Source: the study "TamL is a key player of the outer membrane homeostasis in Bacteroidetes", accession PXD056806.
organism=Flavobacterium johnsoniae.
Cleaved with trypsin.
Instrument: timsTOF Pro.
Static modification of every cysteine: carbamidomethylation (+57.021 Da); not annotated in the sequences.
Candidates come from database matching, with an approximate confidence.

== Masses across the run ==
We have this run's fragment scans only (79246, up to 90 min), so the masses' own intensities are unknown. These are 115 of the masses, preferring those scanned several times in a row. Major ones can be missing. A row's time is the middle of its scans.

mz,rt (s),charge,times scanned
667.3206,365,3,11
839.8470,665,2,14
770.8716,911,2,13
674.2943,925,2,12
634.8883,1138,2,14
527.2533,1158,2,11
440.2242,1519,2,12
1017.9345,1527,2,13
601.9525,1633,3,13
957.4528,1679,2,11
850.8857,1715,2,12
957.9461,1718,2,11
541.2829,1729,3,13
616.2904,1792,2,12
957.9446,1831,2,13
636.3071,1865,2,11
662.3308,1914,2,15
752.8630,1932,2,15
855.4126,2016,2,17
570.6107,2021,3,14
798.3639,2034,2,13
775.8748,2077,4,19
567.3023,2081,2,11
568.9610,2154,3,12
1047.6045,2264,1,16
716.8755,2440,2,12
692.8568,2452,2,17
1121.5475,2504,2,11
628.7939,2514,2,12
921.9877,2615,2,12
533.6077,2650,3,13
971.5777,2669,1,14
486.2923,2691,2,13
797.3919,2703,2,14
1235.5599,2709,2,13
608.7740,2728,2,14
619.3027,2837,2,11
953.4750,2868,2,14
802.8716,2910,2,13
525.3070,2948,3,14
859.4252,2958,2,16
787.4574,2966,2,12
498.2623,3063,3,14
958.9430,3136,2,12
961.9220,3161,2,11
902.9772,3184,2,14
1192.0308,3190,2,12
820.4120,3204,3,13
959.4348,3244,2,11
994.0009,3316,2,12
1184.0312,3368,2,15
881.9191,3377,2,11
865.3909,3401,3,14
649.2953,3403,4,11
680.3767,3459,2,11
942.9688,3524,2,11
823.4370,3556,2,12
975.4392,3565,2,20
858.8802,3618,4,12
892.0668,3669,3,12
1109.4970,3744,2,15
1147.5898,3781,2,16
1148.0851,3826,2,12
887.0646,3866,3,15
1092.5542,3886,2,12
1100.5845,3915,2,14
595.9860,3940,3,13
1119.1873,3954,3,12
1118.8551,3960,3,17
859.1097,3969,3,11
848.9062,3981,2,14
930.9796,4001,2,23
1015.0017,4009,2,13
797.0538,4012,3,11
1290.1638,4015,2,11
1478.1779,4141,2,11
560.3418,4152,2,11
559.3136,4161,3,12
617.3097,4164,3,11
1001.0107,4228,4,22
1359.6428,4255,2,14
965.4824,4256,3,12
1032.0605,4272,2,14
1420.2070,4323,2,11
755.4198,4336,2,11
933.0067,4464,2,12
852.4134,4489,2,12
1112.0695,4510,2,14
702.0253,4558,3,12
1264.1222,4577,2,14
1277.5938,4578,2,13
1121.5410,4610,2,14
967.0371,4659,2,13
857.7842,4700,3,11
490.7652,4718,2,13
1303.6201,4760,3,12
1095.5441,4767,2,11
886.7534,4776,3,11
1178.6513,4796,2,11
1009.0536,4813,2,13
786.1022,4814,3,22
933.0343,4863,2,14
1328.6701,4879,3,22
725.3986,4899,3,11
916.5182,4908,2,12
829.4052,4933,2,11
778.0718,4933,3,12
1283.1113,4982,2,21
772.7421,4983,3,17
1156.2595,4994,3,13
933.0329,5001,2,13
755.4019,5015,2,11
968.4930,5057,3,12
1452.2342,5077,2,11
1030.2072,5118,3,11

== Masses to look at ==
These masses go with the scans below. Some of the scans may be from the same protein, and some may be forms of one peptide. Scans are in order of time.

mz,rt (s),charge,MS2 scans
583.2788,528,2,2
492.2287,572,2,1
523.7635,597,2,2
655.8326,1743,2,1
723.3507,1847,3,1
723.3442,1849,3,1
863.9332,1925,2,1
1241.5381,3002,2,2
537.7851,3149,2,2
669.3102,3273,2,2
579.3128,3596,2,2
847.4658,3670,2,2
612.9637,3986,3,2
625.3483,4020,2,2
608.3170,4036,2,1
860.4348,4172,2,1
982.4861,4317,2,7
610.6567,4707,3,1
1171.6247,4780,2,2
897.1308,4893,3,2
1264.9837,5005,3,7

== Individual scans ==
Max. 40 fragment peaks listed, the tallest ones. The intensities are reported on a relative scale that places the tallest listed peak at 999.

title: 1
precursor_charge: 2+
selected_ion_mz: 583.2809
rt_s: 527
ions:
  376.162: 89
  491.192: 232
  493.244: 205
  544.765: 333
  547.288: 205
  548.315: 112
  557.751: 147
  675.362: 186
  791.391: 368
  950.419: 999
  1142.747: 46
Plausible peptides:
#1 SKCDQCIVR 90%
Annotated peaks:
  950.419 y7+
  491.192 b4+
  675.362 y5+
  376.162 b3+

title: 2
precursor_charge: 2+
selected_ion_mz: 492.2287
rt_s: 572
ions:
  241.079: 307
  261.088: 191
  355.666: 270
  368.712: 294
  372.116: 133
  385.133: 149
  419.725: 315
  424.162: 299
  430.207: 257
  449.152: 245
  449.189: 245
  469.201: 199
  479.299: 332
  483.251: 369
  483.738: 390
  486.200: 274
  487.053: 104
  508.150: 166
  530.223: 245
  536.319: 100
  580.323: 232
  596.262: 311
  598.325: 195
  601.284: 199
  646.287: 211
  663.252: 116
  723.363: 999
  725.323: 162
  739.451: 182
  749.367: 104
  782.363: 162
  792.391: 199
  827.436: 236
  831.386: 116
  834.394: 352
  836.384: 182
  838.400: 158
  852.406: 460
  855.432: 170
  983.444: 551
Plausible peptides:
#1 MEEDGFKK 90%
Annotated peaks:
  723.363 y6+
  983.444 prec+
  852.406 y7+
  834.394 y7-H2O+
  479.299 y4+
  261.088 b2+
  372.116 b3-H2O+

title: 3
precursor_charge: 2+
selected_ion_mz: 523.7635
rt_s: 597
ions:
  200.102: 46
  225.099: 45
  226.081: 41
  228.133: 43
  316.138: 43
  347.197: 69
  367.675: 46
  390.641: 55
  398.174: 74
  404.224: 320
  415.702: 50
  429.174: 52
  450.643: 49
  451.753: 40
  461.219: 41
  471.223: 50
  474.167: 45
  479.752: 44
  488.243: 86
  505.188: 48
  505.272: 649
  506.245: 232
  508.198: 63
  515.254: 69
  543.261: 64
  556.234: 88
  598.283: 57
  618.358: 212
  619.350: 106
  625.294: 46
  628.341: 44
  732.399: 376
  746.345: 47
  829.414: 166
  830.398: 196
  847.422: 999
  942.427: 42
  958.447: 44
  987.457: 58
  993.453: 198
Plausible peptides:
#1 GAANVEDRSK 60%
Annotated peaks:
  847.422 y7+
  505.272 y4+
  830.398 y7-NH3+
  829.414 y7-H2O+
  488.243 y4-NH3+
  515.254 prec-NH3++
  415.702 y7-NH3++
  200.102 b3+

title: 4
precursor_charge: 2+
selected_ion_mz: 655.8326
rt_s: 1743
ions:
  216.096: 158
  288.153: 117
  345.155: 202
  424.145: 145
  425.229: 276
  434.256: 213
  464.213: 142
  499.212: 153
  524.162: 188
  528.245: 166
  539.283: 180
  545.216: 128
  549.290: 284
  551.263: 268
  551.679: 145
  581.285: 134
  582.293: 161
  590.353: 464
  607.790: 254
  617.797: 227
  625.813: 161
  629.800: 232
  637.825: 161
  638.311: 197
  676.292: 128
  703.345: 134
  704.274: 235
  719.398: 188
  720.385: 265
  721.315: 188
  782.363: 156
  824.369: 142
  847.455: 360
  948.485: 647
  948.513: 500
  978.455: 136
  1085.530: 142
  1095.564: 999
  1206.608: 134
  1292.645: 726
Plausible peptides:
#1 NTFTQEGVTVSK 99%
Annotated peaks:
  1095.564 y10+
  948.513 y9+
  590.353 y6+
  847.455 y8+
  434.256 y4+
  345.155 b3-H2O+
  719.398 y7+
  721.315 b6+
  539.283 y10-H2O++
  216.096 b2+
  464.213 b4+
  978.455 b9+

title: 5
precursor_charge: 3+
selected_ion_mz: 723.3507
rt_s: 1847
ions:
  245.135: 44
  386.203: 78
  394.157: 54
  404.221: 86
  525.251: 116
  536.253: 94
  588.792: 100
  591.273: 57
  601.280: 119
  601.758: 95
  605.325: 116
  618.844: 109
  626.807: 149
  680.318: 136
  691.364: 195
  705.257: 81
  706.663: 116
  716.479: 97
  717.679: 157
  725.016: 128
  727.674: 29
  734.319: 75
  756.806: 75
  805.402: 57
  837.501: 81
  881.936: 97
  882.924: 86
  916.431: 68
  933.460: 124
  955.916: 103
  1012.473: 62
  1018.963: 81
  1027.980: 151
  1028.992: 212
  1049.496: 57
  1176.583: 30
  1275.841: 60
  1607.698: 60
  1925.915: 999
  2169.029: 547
Plausible peptides:
#1 IEYETNEIKDQNSSLQEK 90%
Annotated peaks:
  1925.915 y16+
  691.364 y6+
  717.679 prec-NH3+++
  1027.980 y17++
  933.460 y8+
  588.792 y10++
  881.936 y15++
  404.221 y3+
  882.924 b15++
  1018.963 y17-H2O++
  386.203 y3-H2O+
  916.431 y8-NH3+
  805.402 y7+
  1176.583 y10+

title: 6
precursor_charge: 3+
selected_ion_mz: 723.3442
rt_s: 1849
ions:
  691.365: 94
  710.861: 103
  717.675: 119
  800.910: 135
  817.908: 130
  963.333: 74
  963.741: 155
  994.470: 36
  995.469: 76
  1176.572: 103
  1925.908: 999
The same precursor as scan 5 and at about the same time. Shared peaks include scan 5's y6+, y10+ and y16+.
Plausible peptides:
#1 IEYETNEIKDQNSSLQEK 60%
Annotated peaks:
  1925.908 y16+
  717.675 prec-NH3+++
  1176.572 y10+
  691.365 y6+

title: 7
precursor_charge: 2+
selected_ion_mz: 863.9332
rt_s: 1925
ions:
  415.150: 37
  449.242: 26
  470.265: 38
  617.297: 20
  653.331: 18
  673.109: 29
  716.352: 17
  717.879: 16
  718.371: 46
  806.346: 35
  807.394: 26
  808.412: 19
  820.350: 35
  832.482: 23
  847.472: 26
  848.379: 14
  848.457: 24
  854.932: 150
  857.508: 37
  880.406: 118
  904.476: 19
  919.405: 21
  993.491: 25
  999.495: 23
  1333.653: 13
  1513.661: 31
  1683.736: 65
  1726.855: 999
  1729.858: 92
Plausible peptides:
#1 EYKVDVIGGDTTSSQK 90%
Annotated peaks:
  1726.855 prec+
  854.932 prec-H2O++
  880.406 y9+
  806.346 y8-NH3+
  449.242 y4+
  847.472 b7+
  993.491 y10+
  617.297 b5-H2O+
  904.476 b8+
  716.352 b6-H2O+
  717.879 y14++

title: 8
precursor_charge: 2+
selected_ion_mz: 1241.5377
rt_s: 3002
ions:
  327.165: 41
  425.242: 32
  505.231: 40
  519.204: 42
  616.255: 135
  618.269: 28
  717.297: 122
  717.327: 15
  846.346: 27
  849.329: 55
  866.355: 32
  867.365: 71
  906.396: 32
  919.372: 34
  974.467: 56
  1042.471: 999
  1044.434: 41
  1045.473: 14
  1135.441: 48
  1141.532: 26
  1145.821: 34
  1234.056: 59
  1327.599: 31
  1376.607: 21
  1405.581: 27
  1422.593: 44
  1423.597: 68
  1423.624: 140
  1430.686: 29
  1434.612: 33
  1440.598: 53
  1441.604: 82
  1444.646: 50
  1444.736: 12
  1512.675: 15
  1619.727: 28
Plausible peptides:
#1 ASYVDDSQADSTTVPVETPQDEQ 90%
Annotated peaks:
  1042.471 y9+
  616.255 y5+
  717.297 y6+
  1441.604 b14+ iso1
  1423.597 b14-NH3+
  849.329 b8-NH3+
  1440.598 b14+
  1422.593 b14-H2O+
  519.204 y4+
  327.165 TPQ internal
  919.372 b9-H2O+
  425.242 VPVE internal
  866.355 b8+
  1430.686 y13+
  1619.727 b16-NH3+
  846.346 y7+
  1141.532 y10+

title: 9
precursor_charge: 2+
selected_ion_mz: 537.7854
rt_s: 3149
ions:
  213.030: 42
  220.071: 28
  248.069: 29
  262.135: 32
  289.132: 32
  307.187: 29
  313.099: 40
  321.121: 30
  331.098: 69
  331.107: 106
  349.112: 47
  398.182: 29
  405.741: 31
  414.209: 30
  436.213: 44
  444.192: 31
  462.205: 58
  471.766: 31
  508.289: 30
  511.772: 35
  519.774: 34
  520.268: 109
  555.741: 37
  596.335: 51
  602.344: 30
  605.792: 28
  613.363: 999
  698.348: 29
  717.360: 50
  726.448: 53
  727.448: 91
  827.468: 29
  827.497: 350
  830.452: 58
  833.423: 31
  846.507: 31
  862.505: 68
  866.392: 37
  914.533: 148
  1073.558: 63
Plausible peptides:
#1 CSTLPLIRD 99%
Annotated peaks:
  613.363 y5+
  827.497 y7+
  914.533 y8+
  331.107 b3-H2O+
  462.205 b4+
  726.448 y6+
  596.335 y5-NH3+
  349.112 b3+
  405.741 y7-NH3++
  444.192 b4-H2O+
  321.121 a3+
  248.069 b2+
  307.187 y5++
  220.071 a2+

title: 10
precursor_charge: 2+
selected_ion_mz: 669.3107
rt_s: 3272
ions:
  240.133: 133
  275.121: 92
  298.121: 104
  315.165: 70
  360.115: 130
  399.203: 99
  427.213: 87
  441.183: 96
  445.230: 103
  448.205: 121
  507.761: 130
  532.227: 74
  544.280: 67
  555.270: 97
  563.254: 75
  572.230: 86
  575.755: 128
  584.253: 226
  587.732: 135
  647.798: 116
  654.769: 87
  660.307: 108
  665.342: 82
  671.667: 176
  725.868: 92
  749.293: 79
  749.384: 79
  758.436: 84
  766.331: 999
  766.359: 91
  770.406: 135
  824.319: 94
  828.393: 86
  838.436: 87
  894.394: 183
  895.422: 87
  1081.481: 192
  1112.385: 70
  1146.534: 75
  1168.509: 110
Plausible peptides:
#1 GISWQGFNDEGK 90%
Annotated peaks:
  766.331 y7+
  584.253 y10++
  894.394 y8+
  240.133 b3-H2O+
  575.755 y10-NH3++
  448.205 y4+
  660.307 prec-H2O++
  532.227 y9-NH3++
  315.165 y3-H2O+

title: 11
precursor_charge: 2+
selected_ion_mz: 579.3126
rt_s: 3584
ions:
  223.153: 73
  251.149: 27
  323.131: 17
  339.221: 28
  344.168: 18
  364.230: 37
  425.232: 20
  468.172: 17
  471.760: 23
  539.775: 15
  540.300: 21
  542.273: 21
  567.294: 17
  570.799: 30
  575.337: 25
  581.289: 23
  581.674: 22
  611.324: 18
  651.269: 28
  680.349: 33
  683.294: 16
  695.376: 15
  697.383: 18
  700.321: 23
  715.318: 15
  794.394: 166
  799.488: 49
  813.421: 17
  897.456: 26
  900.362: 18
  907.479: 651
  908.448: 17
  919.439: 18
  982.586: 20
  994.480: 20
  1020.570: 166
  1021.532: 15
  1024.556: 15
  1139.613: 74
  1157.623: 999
Plausible peptides:
#1 HILNAFTWR 99%
Annotated peaks:
  1157.623 prec+
  907.479 y7+
  1020.570 y8+
  794.394 y6+
  223.153 a2+
  364.230 b3+
  680.349 y5+
  570.799 prec-NH3++
  251.149 b2+
  344.168 y2-NH3+

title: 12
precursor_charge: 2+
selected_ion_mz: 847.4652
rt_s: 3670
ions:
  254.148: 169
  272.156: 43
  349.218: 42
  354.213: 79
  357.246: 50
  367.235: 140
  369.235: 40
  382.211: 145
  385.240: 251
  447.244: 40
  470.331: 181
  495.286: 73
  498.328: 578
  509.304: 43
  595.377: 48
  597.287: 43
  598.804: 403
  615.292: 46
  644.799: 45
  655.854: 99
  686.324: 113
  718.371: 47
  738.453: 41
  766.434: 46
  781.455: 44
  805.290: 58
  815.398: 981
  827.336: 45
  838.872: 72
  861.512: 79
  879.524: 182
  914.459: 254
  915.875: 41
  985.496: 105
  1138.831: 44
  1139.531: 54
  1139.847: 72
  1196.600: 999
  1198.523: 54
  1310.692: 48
Plausible peptides:
#1 KHKCIIVDDEPLAR 60%
Annotated peaks:
  815.398 y7+
  914.459 y8+
  879.524 b7+
  861.512 b7-H2O+

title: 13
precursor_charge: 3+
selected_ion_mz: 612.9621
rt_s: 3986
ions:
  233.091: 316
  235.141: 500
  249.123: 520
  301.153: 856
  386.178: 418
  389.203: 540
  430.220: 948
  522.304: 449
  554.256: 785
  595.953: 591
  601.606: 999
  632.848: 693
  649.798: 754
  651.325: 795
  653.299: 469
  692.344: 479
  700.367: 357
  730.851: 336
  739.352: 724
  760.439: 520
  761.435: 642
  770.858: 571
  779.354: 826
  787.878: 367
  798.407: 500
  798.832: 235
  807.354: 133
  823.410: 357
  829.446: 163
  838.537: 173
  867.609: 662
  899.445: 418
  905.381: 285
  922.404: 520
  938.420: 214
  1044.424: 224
Plausible peptides:
#1 VYNGKDFNTFEIDFK 90%
Annotated peaks:
  779.354 y13-NH3++
  651.325 y5+
  649.798 b11-NH3++
  235.141 a2+
  798.407 y6+
  899.445 y7+
  787.878 y13++
  730.851 y12++
  938.420 b8+
  807.354 b7-NH3+

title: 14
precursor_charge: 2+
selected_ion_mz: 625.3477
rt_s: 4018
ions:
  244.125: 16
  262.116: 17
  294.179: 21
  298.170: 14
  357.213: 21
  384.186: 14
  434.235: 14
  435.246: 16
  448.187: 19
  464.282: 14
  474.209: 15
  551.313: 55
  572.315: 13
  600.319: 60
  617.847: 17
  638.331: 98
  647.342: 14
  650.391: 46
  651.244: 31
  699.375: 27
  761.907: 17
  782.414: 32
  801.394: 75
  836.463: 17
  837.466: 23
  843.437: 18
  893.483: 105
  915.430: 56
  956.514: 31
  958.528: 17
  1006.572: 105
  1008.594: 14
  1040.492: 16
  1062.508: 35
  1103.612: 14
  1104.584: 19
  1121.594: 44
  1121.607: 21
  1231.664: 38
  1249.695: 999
Plausible peptides:
#1 KDIGWVSGIFK 99%
Annotated peaks:
  1249.695 prec+
  893.483 y8+
  1006.572 y9+
  600.319 b5+
  551.313 y5+
  650.391 y6+
  1121.594 y10+
  956.514 b9+
  699.375 b6+
  294.179 y2+
  357.213 b3+
  1104.584 y10-NH3+
  843.437 b8+
  836.463 y7+
  244.125 b2+
  464.282 y4+
  572.315 a5+

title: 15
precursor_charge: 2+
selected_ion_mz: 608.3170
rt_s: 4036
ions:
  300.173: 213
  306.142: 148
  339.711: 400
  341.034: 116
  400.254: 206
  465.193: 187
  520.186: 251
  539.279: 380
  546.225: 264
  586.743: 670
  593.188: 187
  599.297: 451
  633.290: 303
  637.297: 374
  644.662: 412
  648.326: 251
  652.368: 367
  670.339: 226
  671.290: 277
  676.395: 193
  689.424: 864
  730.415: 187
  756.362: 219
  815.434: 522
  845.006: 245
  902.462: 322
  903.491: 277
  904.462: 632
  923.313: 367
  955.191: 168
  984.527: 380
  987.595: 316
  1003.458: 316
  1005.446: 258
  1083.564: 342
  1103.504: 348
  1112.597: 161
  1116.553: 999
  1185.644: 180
Plausible peptides:
#1 VDVSYLFSASK 99%
Annotated peaks:
  1116.553 y10+
  815.434 y7+
  539.279 y5+
  652.368 y6+
  902.462 y8+

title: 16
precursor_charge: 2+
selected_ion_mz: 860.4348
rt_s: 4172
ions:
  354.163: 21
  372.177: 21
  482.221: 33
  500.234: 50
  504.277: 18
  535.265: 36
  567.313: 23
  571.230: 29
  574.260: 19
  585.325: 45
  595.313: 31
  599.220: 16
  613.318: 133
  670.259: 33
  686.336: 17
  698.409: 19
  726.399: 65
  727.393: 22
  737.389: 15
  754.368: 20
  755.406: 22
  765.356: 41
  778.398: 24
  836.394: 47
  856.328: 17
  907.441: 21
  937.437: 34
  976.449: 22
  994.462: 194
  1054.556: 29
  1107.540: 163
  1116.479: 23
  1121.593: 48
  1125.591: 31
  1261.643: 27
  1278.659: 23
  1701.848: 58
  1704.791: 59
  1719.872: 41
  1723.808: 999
Plausible peptides:
#1 EELAGIIGTATESCIR 99%
Annotated peaks:
  994.462 y9+
  1107.540 y10+
  613.318 b6+
  726.399 b7+
  500.234 b5+
  836.394 y7+
  585.325 a6+
  765.356 y6+
  535.265 y4+
  937.437 y8+
  482.221 b5-H2O+
  595.313 b6-H2O+
  976.449 y9-H2O+
  372.177 b3+
  354.163 b3-H2O+
  698.409 a7+

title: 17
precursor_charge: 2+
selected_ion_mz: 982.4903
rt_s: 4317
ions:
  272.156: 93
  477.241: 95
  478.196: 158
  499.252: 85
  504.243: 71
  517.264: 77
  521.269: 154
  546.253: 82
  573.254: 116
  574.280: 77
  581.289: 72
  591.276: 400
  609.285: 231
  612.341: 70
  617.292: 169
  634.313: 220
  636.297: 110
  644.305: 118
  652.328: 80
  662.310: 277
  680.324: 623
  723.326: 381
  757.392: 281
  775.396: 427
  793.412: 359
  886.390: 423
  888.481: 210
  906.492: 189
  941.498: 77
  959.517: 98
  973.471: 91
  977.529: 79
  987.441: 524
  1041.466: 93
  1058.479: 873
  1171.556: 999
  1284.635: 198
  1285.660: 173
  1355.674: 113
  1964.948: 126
Plausible peptides:
#1 TGSYSLAILATYSDGSTTR 99%
Annotated peaks:
  1171.556 y11+
  1058.479 y10+
  680.324 b7+
  987.441 y9+
  775.396 b8-H2O+
  886.390 y8+
  591.276 b6-H2O+
  723.326 y7+
  793.412 b8+
  662.310 b7-H2O+
  609.285 b6+
  634.313 y12-NH3++
  888.481 b9-H2O+
  1284.635 y12+
  906.492 b9+
  478.196 b5-H2O+
  521.269 y5+
  1355.674 y13+
  636.297 y6+
  959.517 b10-H2O+
  1041.466 y10-NH3+
  973.471 prec-H2O++
  652.328 a7+
  977.529 b10+
  581.289 a6+
  504.243 y5-NH3+

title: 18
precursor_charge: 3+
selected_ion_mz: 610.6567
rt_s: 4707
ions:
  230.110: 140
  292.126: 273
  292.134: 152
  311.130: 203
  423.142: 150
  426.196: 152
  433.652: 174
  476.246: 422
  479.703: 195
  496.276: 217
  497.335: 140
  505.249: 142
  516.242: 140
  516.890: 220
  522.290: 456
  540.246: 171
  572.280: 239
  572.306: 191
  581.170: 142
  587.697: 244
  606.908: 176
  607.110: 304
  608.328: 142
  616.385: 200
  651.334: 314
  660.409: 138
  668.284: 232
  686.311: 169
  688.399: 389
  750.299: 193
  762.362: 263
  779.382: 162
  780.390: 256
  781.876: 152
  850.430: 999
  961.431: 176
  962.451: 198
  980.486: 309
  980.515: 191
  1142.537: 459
Plausible peptides:
#1 AIYQIVYEAQEEVFK 75%
#2 AIYQLVYEAQEEVFK 15%
Leucine and isoleucine cannot be told apart here.
Annotated peaks under the best match:
  850.430 y7+
  1142.537 y9+
  522.290 y4+
  476.246 b4+
  688.399 b6+
  651.334 y5+
  292.126 YQ internal
  762.362 y6-NH3+
  962.451 y8-NH3+
  572.306 b5-NH3+
  980.515 b8+
  779.382 y6+
  660.409 a6+

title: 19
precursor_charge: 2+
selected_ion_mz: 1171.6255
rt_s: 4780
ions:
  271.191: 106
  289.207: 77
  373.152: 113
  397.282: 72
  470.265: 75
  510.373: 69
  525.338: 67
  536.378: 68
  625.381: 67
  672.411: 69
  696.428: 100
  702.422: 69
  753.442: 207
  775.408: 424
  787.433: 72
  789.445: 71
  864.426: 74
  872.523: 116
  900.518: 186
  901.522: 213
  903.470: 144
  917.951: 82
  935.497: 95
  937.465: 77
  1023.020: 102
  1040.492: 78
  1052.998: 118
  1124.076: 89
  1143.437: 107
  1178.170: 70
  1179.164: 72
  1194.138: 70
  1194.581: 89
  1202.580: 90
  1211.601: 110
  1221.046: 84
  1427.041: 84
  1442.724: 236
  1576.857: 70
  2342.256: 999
Plausible peptides:
#1 IIAVLDAGFPGVNTAQPFENLR 90%
Annotated peaks:
  2342.256 prec+
  775.408 y6+
  1442.724 y13+
  901.522 b9+ iso1
  753.442 b8+
  900.518 b9+
  903.470 y7+
  872.523 a9+
  1023.020 y19++
  696.428 b7+
  397.282 b4+
  510.373 b5+
  625.381 b6+

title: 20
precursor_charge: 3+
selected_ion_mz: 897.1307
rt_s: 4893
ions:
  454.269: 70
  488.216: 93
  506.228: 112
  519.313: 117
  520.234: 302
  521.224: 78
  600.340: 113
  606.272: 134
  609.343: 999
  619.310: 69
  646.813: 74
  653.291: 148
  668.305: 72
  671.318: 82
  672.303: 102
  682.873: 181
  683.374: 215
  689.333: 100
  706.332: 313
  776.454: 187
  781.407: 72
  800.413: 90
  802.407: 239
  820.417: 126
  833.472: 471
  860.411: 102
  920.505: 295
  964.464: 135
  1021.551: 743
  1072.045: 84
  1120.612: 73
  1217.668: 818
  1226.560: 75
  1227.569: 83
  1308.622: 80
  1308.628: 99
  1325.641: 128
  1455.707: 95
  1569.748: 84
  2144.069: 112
Plausible peptides:
#1 GTFNTSVLGSFDVFPVTSGGVTTLTGK 90%
Annotated peaks:
  609.343 y13++
  1217.668 y13+
  1021.551 y11+
  833.472 y9+
  920.505 y10+
  802.407 b8-H2O+
  683.374 y14++ iso1
  776.454 y8+
  682.873 y14++
  964.464 b10+
  1325.641 b13+
  820.417 b8+
  519.313 y5+
  600.340 y13-H2O++
  860.411 b9-NH3+
  689.333 b7-H2O+
  1455.707 b14-NH3+
  1569.748 b15+
  1227.569 b12+ iso1
  1308.622 b13-NH3+
  1226.560 b12+
  1120.612 y12+
  781.407 y16-NH3++

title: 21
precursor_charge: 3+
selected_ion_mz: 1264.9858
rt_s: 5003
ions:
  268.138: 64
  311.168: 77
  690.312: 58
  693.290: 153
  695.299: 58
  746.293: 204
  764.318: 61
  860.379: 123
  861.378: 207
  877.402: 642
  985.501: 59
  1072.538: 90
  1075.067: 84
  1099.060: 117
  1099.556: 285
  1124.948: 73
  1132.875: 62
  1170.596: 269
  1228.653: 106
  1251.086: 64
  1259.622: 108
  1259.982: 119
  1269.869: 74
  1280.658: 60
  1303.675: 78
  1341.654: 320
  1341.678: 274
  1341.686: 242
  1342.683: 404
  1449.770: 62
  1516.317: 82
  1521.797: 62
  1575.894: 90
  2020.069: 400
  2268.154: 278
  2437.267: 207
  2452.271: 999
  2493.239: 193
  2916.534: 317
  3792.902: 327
Plausible peptides:
#1 NDSGTFAALPLTLTN[+0.9840]GAQPVNLAAIPYTTYGGLVAGDK 40%
#2 NDSGTFAALPLTLTNGAQ[+0.9840]PVNLAAIPYTTYGGLVAGDK 15%
The peaks do not settle the modification site.
Annotated peaks under the best match:
  2452.271 b25+
  877.402 b9+
  1342.683 y13+ iso1
  2020.069 y20+
  2916.534 y29+
  2268.154 b23+
  1341.678 y13+
  1170.596 b12-H2O+
  693.290 b7+
  860.379 b9-NH3+
  1449.770 y29-H2O++
  764.318 b8+

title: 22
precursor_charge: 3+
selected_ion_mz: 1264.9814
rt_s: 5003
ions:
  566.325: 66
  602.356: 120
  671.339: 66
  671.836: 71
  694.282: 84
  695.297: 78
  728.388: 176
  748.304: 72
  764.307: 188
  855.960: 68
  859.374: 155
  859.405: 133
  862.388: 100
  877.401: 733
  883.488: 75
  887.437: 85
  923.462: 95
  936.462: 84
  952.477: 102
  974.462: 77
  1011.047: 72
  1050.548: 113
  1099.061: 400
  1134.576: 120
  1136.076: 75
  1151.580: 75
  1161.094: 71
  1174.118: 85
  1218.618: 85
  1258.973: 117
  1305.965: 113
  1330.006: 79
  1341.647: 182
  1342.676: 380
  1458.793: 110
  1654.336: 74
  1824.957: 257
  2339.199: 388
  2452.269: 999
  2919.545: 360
Plausible peptides: unidentified

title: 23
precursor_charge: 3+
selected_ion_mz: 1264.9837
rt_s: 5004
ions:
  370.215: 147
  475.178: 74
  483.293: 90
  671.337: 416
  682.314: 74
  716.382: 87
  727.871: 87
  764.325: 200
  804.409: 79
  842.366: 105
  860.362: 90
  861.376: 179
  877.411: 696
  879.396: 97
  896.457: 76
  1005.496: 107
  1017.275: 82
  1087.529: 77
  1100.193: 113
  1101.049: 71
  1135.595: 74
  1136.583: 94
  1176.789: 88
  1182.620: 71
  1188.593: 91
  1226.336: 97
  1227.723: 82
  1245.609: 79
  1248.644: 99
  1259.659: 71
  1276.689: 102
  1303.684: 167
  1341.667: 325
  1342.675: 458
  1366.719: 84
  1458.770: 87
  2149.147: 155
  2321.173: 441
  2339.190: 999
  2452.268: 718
Plausible peptides:
#1 NDSGTFAALPLTLTN[+0.9840]GAQPVNLAAIPYTTYGGLVAGDK 35%
#2 NDSGTFAALPLTLTNGAQPVN[+0.9840]LAAIPYTTYGGLVAGDK 15%
#3 NDSGTFAALPLTLTNGAQ[+0.9840]PVNLAAIPYTTYGGLVAGDK 5%
The peaks do not settle the modification site.
Annotated peaks under the best match:
  2339.190 b24+
  2452.268 b25+
  877.411 b9+
  1342.675 y13+ iso1
  2321.173 b24-H2O+
  671.337 y13++
  1341.667 y13+
  764.325 b8+
  1188.593 b12+
  860.362 b9-NH3+
  716.382 y8+
  727.871 y14++
  1458.770 y29++
  1087.529 b11+
  475.178 b5+

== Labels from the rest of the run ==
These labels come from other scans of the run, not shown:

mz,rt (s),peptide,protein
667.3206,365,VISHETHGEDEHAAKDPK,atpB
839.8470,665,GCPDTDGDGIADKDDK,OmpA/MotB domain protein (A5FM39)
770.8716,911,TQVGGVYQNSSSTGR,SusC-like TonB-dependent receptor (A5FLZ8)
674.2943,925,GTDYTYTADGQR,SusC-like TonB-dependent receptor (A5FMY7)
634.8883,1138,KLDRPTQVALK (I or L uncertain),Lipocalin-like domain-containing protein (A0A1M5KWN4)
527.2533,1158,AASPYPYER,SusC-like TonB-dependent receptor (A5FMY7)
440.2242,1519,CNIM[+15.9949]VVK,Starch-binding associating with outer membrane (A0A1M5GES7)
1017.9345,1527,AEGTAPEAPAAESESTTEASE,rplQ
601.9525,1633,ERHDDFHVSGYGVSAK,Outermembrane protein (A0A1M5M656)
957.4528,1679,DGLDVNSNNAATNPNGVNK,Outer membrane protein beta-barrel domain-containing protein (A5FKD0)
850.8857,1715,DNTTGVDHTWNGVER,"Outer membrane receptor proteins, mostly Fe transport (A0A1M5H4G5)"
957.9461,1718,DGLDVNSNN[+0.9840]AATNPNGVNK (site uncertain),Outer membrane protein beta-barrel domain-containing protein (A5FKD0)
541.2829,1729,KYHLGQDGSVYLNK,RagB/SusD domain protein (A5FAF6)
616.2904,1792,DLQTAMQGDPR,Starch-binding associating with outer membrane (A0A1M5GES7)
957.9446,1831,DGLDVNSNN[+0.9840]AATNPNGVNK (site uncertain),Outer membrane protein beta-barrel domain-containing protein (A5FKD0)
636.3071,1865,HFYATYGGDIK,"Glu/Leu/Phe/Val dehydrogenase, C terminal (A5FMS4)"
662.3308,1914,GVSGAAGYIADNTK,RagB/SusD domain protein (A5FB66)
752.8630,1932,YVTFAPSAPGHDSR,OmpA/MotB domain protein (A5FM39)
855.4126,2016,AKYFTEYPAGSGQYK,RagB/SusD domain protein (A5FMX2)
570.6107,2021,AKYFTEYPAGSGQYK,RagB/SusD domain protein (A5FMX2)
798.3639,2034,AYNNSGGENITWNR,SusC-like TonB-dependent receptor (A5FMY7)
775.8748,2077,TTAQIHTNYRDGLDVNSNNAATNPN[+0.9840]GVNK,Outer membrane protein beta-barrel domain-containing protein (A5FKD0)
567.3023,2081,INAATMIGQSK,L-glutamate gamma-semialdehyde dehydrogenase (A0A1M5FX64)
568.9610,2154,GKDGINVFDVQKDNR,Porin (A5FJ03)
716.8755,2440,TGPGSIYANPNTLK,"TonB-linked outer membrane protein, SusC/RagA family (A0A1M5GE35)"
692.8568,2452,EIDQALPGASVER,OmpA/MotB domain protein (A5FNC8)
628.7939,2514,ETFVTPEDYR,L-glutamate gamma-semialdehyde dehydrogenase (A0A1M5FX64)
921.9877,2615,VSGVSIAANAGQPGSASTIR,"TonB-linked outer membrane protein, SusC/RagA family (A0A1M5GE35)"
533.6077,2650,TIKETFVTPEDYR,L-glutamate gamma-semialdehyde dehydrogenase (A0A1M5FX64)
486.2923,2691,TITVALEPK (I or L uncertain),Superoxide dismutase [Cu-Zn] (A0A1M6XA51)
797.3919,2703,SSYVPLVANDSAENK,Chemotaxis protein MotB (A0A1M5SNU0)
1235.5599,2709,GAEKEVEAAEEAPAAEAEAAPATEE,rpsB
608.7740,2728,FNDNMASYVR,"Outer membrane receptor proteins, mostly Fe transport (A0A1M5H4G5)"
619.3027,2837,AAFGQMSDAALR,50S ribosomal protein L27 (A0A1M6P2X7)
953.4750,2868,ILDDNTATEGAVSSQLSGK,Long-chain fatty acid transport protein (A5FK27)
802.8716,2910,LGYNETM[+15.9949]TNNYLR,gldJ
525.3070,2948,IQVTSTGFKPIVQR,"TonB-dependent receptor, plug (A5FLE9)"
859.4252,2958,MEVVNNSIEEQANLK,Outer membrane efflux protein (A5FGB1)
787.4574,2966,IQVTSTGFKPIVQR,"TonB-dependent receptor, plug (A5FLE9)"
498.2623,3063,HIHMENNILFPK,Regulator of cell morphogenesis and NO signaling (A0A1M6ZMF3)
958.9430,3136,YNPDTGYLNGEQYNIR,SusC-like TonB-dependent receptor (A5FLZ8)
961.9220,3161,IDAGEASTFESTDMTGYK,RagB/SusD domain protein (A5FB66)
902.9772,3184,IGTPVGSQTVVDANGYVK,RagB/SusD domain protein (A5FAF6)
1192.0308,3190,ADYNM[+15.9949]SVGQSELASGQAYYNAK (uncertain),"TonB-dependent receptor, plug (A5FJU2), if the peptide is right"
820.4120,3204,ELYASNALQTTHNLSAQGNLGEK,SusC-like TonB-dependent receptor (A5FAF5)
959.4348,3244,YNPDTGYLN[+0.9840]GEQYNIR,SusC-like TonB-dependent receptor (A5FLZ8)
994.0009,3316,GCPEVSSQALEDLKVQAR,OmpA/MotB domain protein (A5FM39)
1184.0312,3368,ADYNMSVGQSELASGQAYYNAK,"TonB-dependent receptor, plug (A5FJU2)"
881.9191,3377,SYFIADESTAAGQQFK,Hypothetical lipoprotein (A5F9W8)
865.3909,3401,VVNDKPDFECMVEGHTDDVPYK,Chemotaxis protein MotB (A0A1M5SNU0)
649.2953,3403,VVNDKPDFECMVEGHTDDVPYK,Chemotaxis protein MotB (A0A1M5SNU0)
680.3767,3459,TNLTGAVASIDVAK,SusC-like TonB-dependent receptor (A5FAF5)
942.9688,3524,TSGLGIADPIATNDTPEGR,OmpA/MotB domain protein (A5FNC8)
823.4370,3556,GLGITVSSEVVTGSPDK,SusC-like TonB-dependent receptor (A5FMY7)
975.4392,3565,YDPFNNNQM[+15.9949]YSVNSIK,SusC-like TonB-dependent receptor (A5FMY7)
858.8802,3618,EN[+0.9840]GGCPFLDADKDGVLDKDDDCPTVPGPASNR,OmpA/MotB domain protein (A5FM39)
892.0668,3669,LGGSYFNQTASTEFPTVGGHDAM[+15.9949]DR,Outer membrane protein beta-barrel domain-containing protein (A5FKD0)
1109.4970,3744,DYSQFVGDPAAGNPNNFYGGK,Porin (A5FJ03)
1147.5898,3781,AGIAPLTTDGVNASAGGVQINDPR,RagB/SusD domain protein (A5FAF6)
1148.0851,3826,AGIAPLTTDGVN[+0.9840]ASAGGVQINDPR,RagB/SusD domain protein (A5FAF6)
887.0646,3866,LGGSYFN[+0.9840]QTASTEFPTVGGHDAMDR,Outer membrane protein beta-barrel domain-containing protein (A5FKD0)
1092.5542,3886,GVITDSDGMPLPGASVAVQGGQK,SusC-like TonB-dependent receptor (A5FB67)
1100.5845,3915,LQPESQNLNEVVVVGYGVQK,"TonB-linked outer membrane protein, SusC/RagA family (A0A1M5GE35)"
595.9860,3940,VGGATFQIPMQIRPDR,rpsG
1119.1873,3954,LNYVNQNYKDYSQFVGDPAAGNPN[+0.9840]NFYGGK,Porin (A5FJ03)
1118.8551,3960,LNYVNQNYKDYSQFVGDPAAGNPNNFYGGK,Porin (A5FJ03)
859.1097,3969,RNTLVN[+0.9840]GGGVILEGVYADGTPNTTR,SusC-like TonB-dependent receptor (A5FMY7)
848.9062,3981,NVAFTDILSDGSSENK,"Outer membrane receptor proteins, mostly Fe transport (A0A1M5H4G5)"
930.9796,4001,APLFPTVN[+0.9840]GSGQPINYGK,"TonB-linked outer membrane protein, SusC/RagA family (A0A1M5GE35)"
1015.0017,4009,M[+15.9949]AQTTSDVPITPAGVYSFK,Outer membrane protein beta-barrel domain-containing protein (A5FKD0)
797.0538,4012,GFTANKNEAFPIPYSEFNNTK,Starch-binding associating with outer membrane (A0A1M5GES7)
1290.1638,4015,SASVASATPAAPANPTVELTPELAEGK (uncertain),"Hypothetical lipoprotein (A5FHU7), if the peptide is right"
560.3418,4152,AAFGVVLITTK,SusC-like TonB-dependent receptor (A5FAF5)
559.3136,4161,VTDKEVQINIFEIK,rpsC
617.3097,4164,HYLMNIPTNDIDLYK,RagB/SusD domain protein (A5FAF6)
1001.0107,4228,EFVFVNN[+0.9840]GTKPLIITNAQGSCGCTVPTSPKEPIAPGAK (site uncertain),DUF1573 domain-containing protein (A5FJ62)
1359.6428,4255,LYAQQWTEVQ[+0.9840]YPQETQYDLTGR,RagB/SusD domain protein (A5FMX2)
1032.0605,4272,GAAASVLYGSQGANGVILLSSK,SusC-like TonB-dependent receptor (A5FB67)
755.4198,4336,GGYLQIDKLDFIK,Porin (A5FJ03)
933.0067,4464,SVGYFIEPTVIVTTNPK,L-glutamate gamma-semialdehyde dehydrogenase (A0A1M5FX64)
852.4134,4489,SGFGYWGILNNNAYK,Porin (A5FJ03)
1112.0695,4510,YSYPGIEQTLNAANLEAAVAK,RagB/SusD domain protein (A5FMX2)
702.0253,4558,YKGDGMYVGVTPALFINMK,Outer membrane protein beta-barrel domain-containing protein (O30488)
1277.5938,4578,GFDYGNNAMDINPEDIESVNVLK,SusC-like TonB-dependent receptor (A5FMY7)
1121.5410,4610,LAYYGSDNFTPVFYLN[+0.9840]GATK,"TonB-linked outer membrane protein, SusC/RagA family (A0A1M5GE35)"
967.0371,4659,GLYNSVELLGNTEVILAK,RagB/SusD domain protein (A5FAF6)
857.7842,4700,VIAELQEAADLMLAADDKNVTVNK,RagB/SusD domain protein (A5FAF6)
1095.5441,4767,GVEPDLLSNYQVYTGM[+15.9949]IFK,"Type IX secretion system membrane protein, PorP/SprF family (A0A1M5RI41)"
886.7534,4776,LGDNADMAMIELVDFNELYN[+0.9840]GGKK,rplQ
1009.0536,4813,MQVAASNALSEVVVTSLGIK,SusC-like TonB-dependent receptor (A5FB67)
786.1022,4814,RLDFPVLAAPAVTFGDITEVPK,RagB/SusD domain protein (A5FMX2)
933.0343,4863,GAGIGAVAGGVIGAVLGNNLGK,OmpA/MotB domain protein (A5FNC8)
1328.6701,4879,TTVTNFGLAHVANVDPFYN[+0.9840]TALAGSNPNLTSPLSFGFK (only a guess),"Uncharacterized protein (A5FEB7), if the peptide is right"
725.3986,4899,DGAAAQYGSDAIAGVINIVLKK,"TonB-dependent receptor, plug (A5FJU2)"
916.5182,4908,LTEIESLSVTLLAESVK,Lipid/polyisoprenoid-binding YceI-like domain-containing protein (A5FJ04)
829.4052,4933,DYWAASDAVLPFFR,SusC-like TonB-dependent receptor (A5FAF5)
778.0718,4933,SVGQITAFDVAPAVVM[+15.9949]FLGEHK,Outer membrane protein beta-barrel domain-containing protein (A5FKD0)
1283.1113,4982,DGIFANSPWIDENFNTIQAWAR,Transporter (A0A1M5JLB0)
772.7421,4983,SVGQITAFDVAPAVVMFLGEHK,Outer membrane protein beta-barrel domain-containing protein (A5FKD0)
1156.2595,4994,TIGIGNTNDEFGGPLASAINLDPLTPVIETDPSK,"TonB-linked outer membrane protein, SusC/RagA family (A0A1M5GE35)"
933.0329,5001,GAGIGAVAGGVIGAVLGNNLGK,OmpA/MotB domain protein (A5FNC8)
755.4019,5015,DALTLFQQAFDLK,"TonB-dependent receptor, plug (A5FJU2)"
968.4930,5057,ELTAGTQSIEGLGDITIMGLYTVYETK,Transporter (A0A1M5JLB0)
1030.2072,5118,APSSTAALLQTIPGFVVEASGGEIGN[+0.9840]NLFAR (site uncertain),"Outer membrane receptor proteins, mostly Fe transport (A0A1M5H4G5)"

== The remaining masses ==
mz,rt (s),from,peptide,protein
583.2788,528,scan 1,SKCDQCIVR,cAMP-binding domain of CRP or a regulatory subunit of cAMP-dependent protein kinases (A0A1M5P8Y2)
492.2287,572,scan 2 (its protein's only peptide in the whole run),MEEDGFKK,"Transcriptional regulator, XRE family (A5FFG0) (rests on one peptide)"
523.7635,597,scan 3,GAANVEDRSK (uncertain),"serC, if the peptide is right"
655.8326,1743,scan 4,NTFTQEGVTVSK,Hypothetical lipoprotein (A5FMX3)
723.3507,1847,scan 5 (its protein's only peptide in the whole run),IEYETNEIKDQNSSLQEK,histidine kinase (A5FLT9) (rests on one peptide)
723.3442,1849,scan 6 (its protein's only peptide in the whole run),IEYETNEIKDQNSSLQEK (uncertain),"histidine kinase (A5FLT9), if the peptide is right (rests on one peptide)"
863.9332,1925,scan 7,EYKVDVIGGDTTSSQK,thiL
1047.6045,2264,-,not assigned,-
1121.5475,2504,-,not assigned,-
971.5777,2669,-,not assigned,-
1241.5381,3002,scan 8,ASYVDDSQADSTTVPVETPQDEQ,PASTA domain-containing protein (A0A1M5M3Z6)
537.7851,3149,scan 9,CSTLPLIRD,arginine deiminase (A5FN10)
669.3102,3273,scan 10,GISWQGFNDEGK,Hypothetical lipoprotein (A5FMX3)
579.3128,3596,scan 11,HILNAFTWR,DnaJ domain-containing protein (A0A1M6YBL3)
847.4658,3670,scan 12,KHKCIIVDDEPLAR (uncertain),"Two component transcriptional regulator, LytTR family (A0A1M5FXJ0), if the peptide is right"
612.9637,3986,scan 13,VYNGKDFNTFEIDFK,Xaa-Pro aminopeptidase (A0A1M5KY96)
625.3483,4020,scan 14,KDIGWVSGIFK,Type IX secretion system protein PorV domain-containing protein (A0A1M5GEL9)
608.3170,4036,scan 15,VDVSYLFSASK,Type IX secretion system protein PorV domain-containing protein (A0A1M5GEL9)
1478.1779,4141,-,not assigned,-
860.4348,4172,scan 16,EELAGIIGTATESCIR,cAMP-binding domain of CRP or a regulatory subunit of cAMP-dependent protein kinases (A0A1M5P8Y2)
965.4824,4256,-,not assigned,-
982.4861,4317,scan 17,TGSYSLAILATYSDGSTTR,Hypothetical lipoprotein (A5FMX3)
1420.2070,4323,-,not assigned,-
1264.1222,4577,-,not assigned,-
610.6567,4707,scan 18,AIYQIVYEAQEEVFK (I or L uncertain),Xaa-Pro aminopeptidase (A0A1M5KY96)
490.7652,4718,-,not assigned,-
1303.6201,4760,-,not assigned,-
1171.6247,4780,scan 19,IIAVLDAGFPGVNTAQPFENLR,Por secretion system C-terminal sorting domain-containing protein (A0A1M5NVC3)
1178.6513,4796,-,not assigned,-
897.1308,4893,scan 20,GTFNTSVLGSFDVFPVTSGGVTTLTGK,Hypothetical lipoprotein (A5FMX3)
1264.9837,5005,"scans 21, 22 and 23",NDSGTFAALPLTLTN[+0.9840]GAQPVNLAAIPYTTYGGLVAGDK (only a guess),"Hypothetical lipoprotein (A5FMX3), if the peptide is right"
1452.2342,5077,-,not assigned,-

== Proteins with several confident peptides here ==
- Scans 1 and 16: 2 peptides of cAMP-binding domain of CRP or a regulatory subunit of cAMP-dependent protein kinases (SAMN05444388_105278, A0A1M5P8Y2). These scans cover residues 2-10 and 180-195 of its 226 residues.
- Scans 4, 10, 17 and 20: 4 peptides of Hypothetical lipoprotein (Fjoh_0405, A5FMX3). These scans cover residues 55-66, 97-142 and 152-163 of its 272 residues. Scans 21 and 23 may belong here too.
- Scans 13 and 18: 2 peptides of Xaa-Pro aminopeptidase (SAMN05444388_103261, A0A1M5KY96). These scans cover residues 134-148 and 318-332 of its 467 residues.
- Scans 14 and 15: 2 peptides of Type IX secretion system protein PorV domain-containing protein (SAMN05444388_101379, A0A1M5GEL9). These scans cover residues 296-306 and 368-378 of its 402 residues.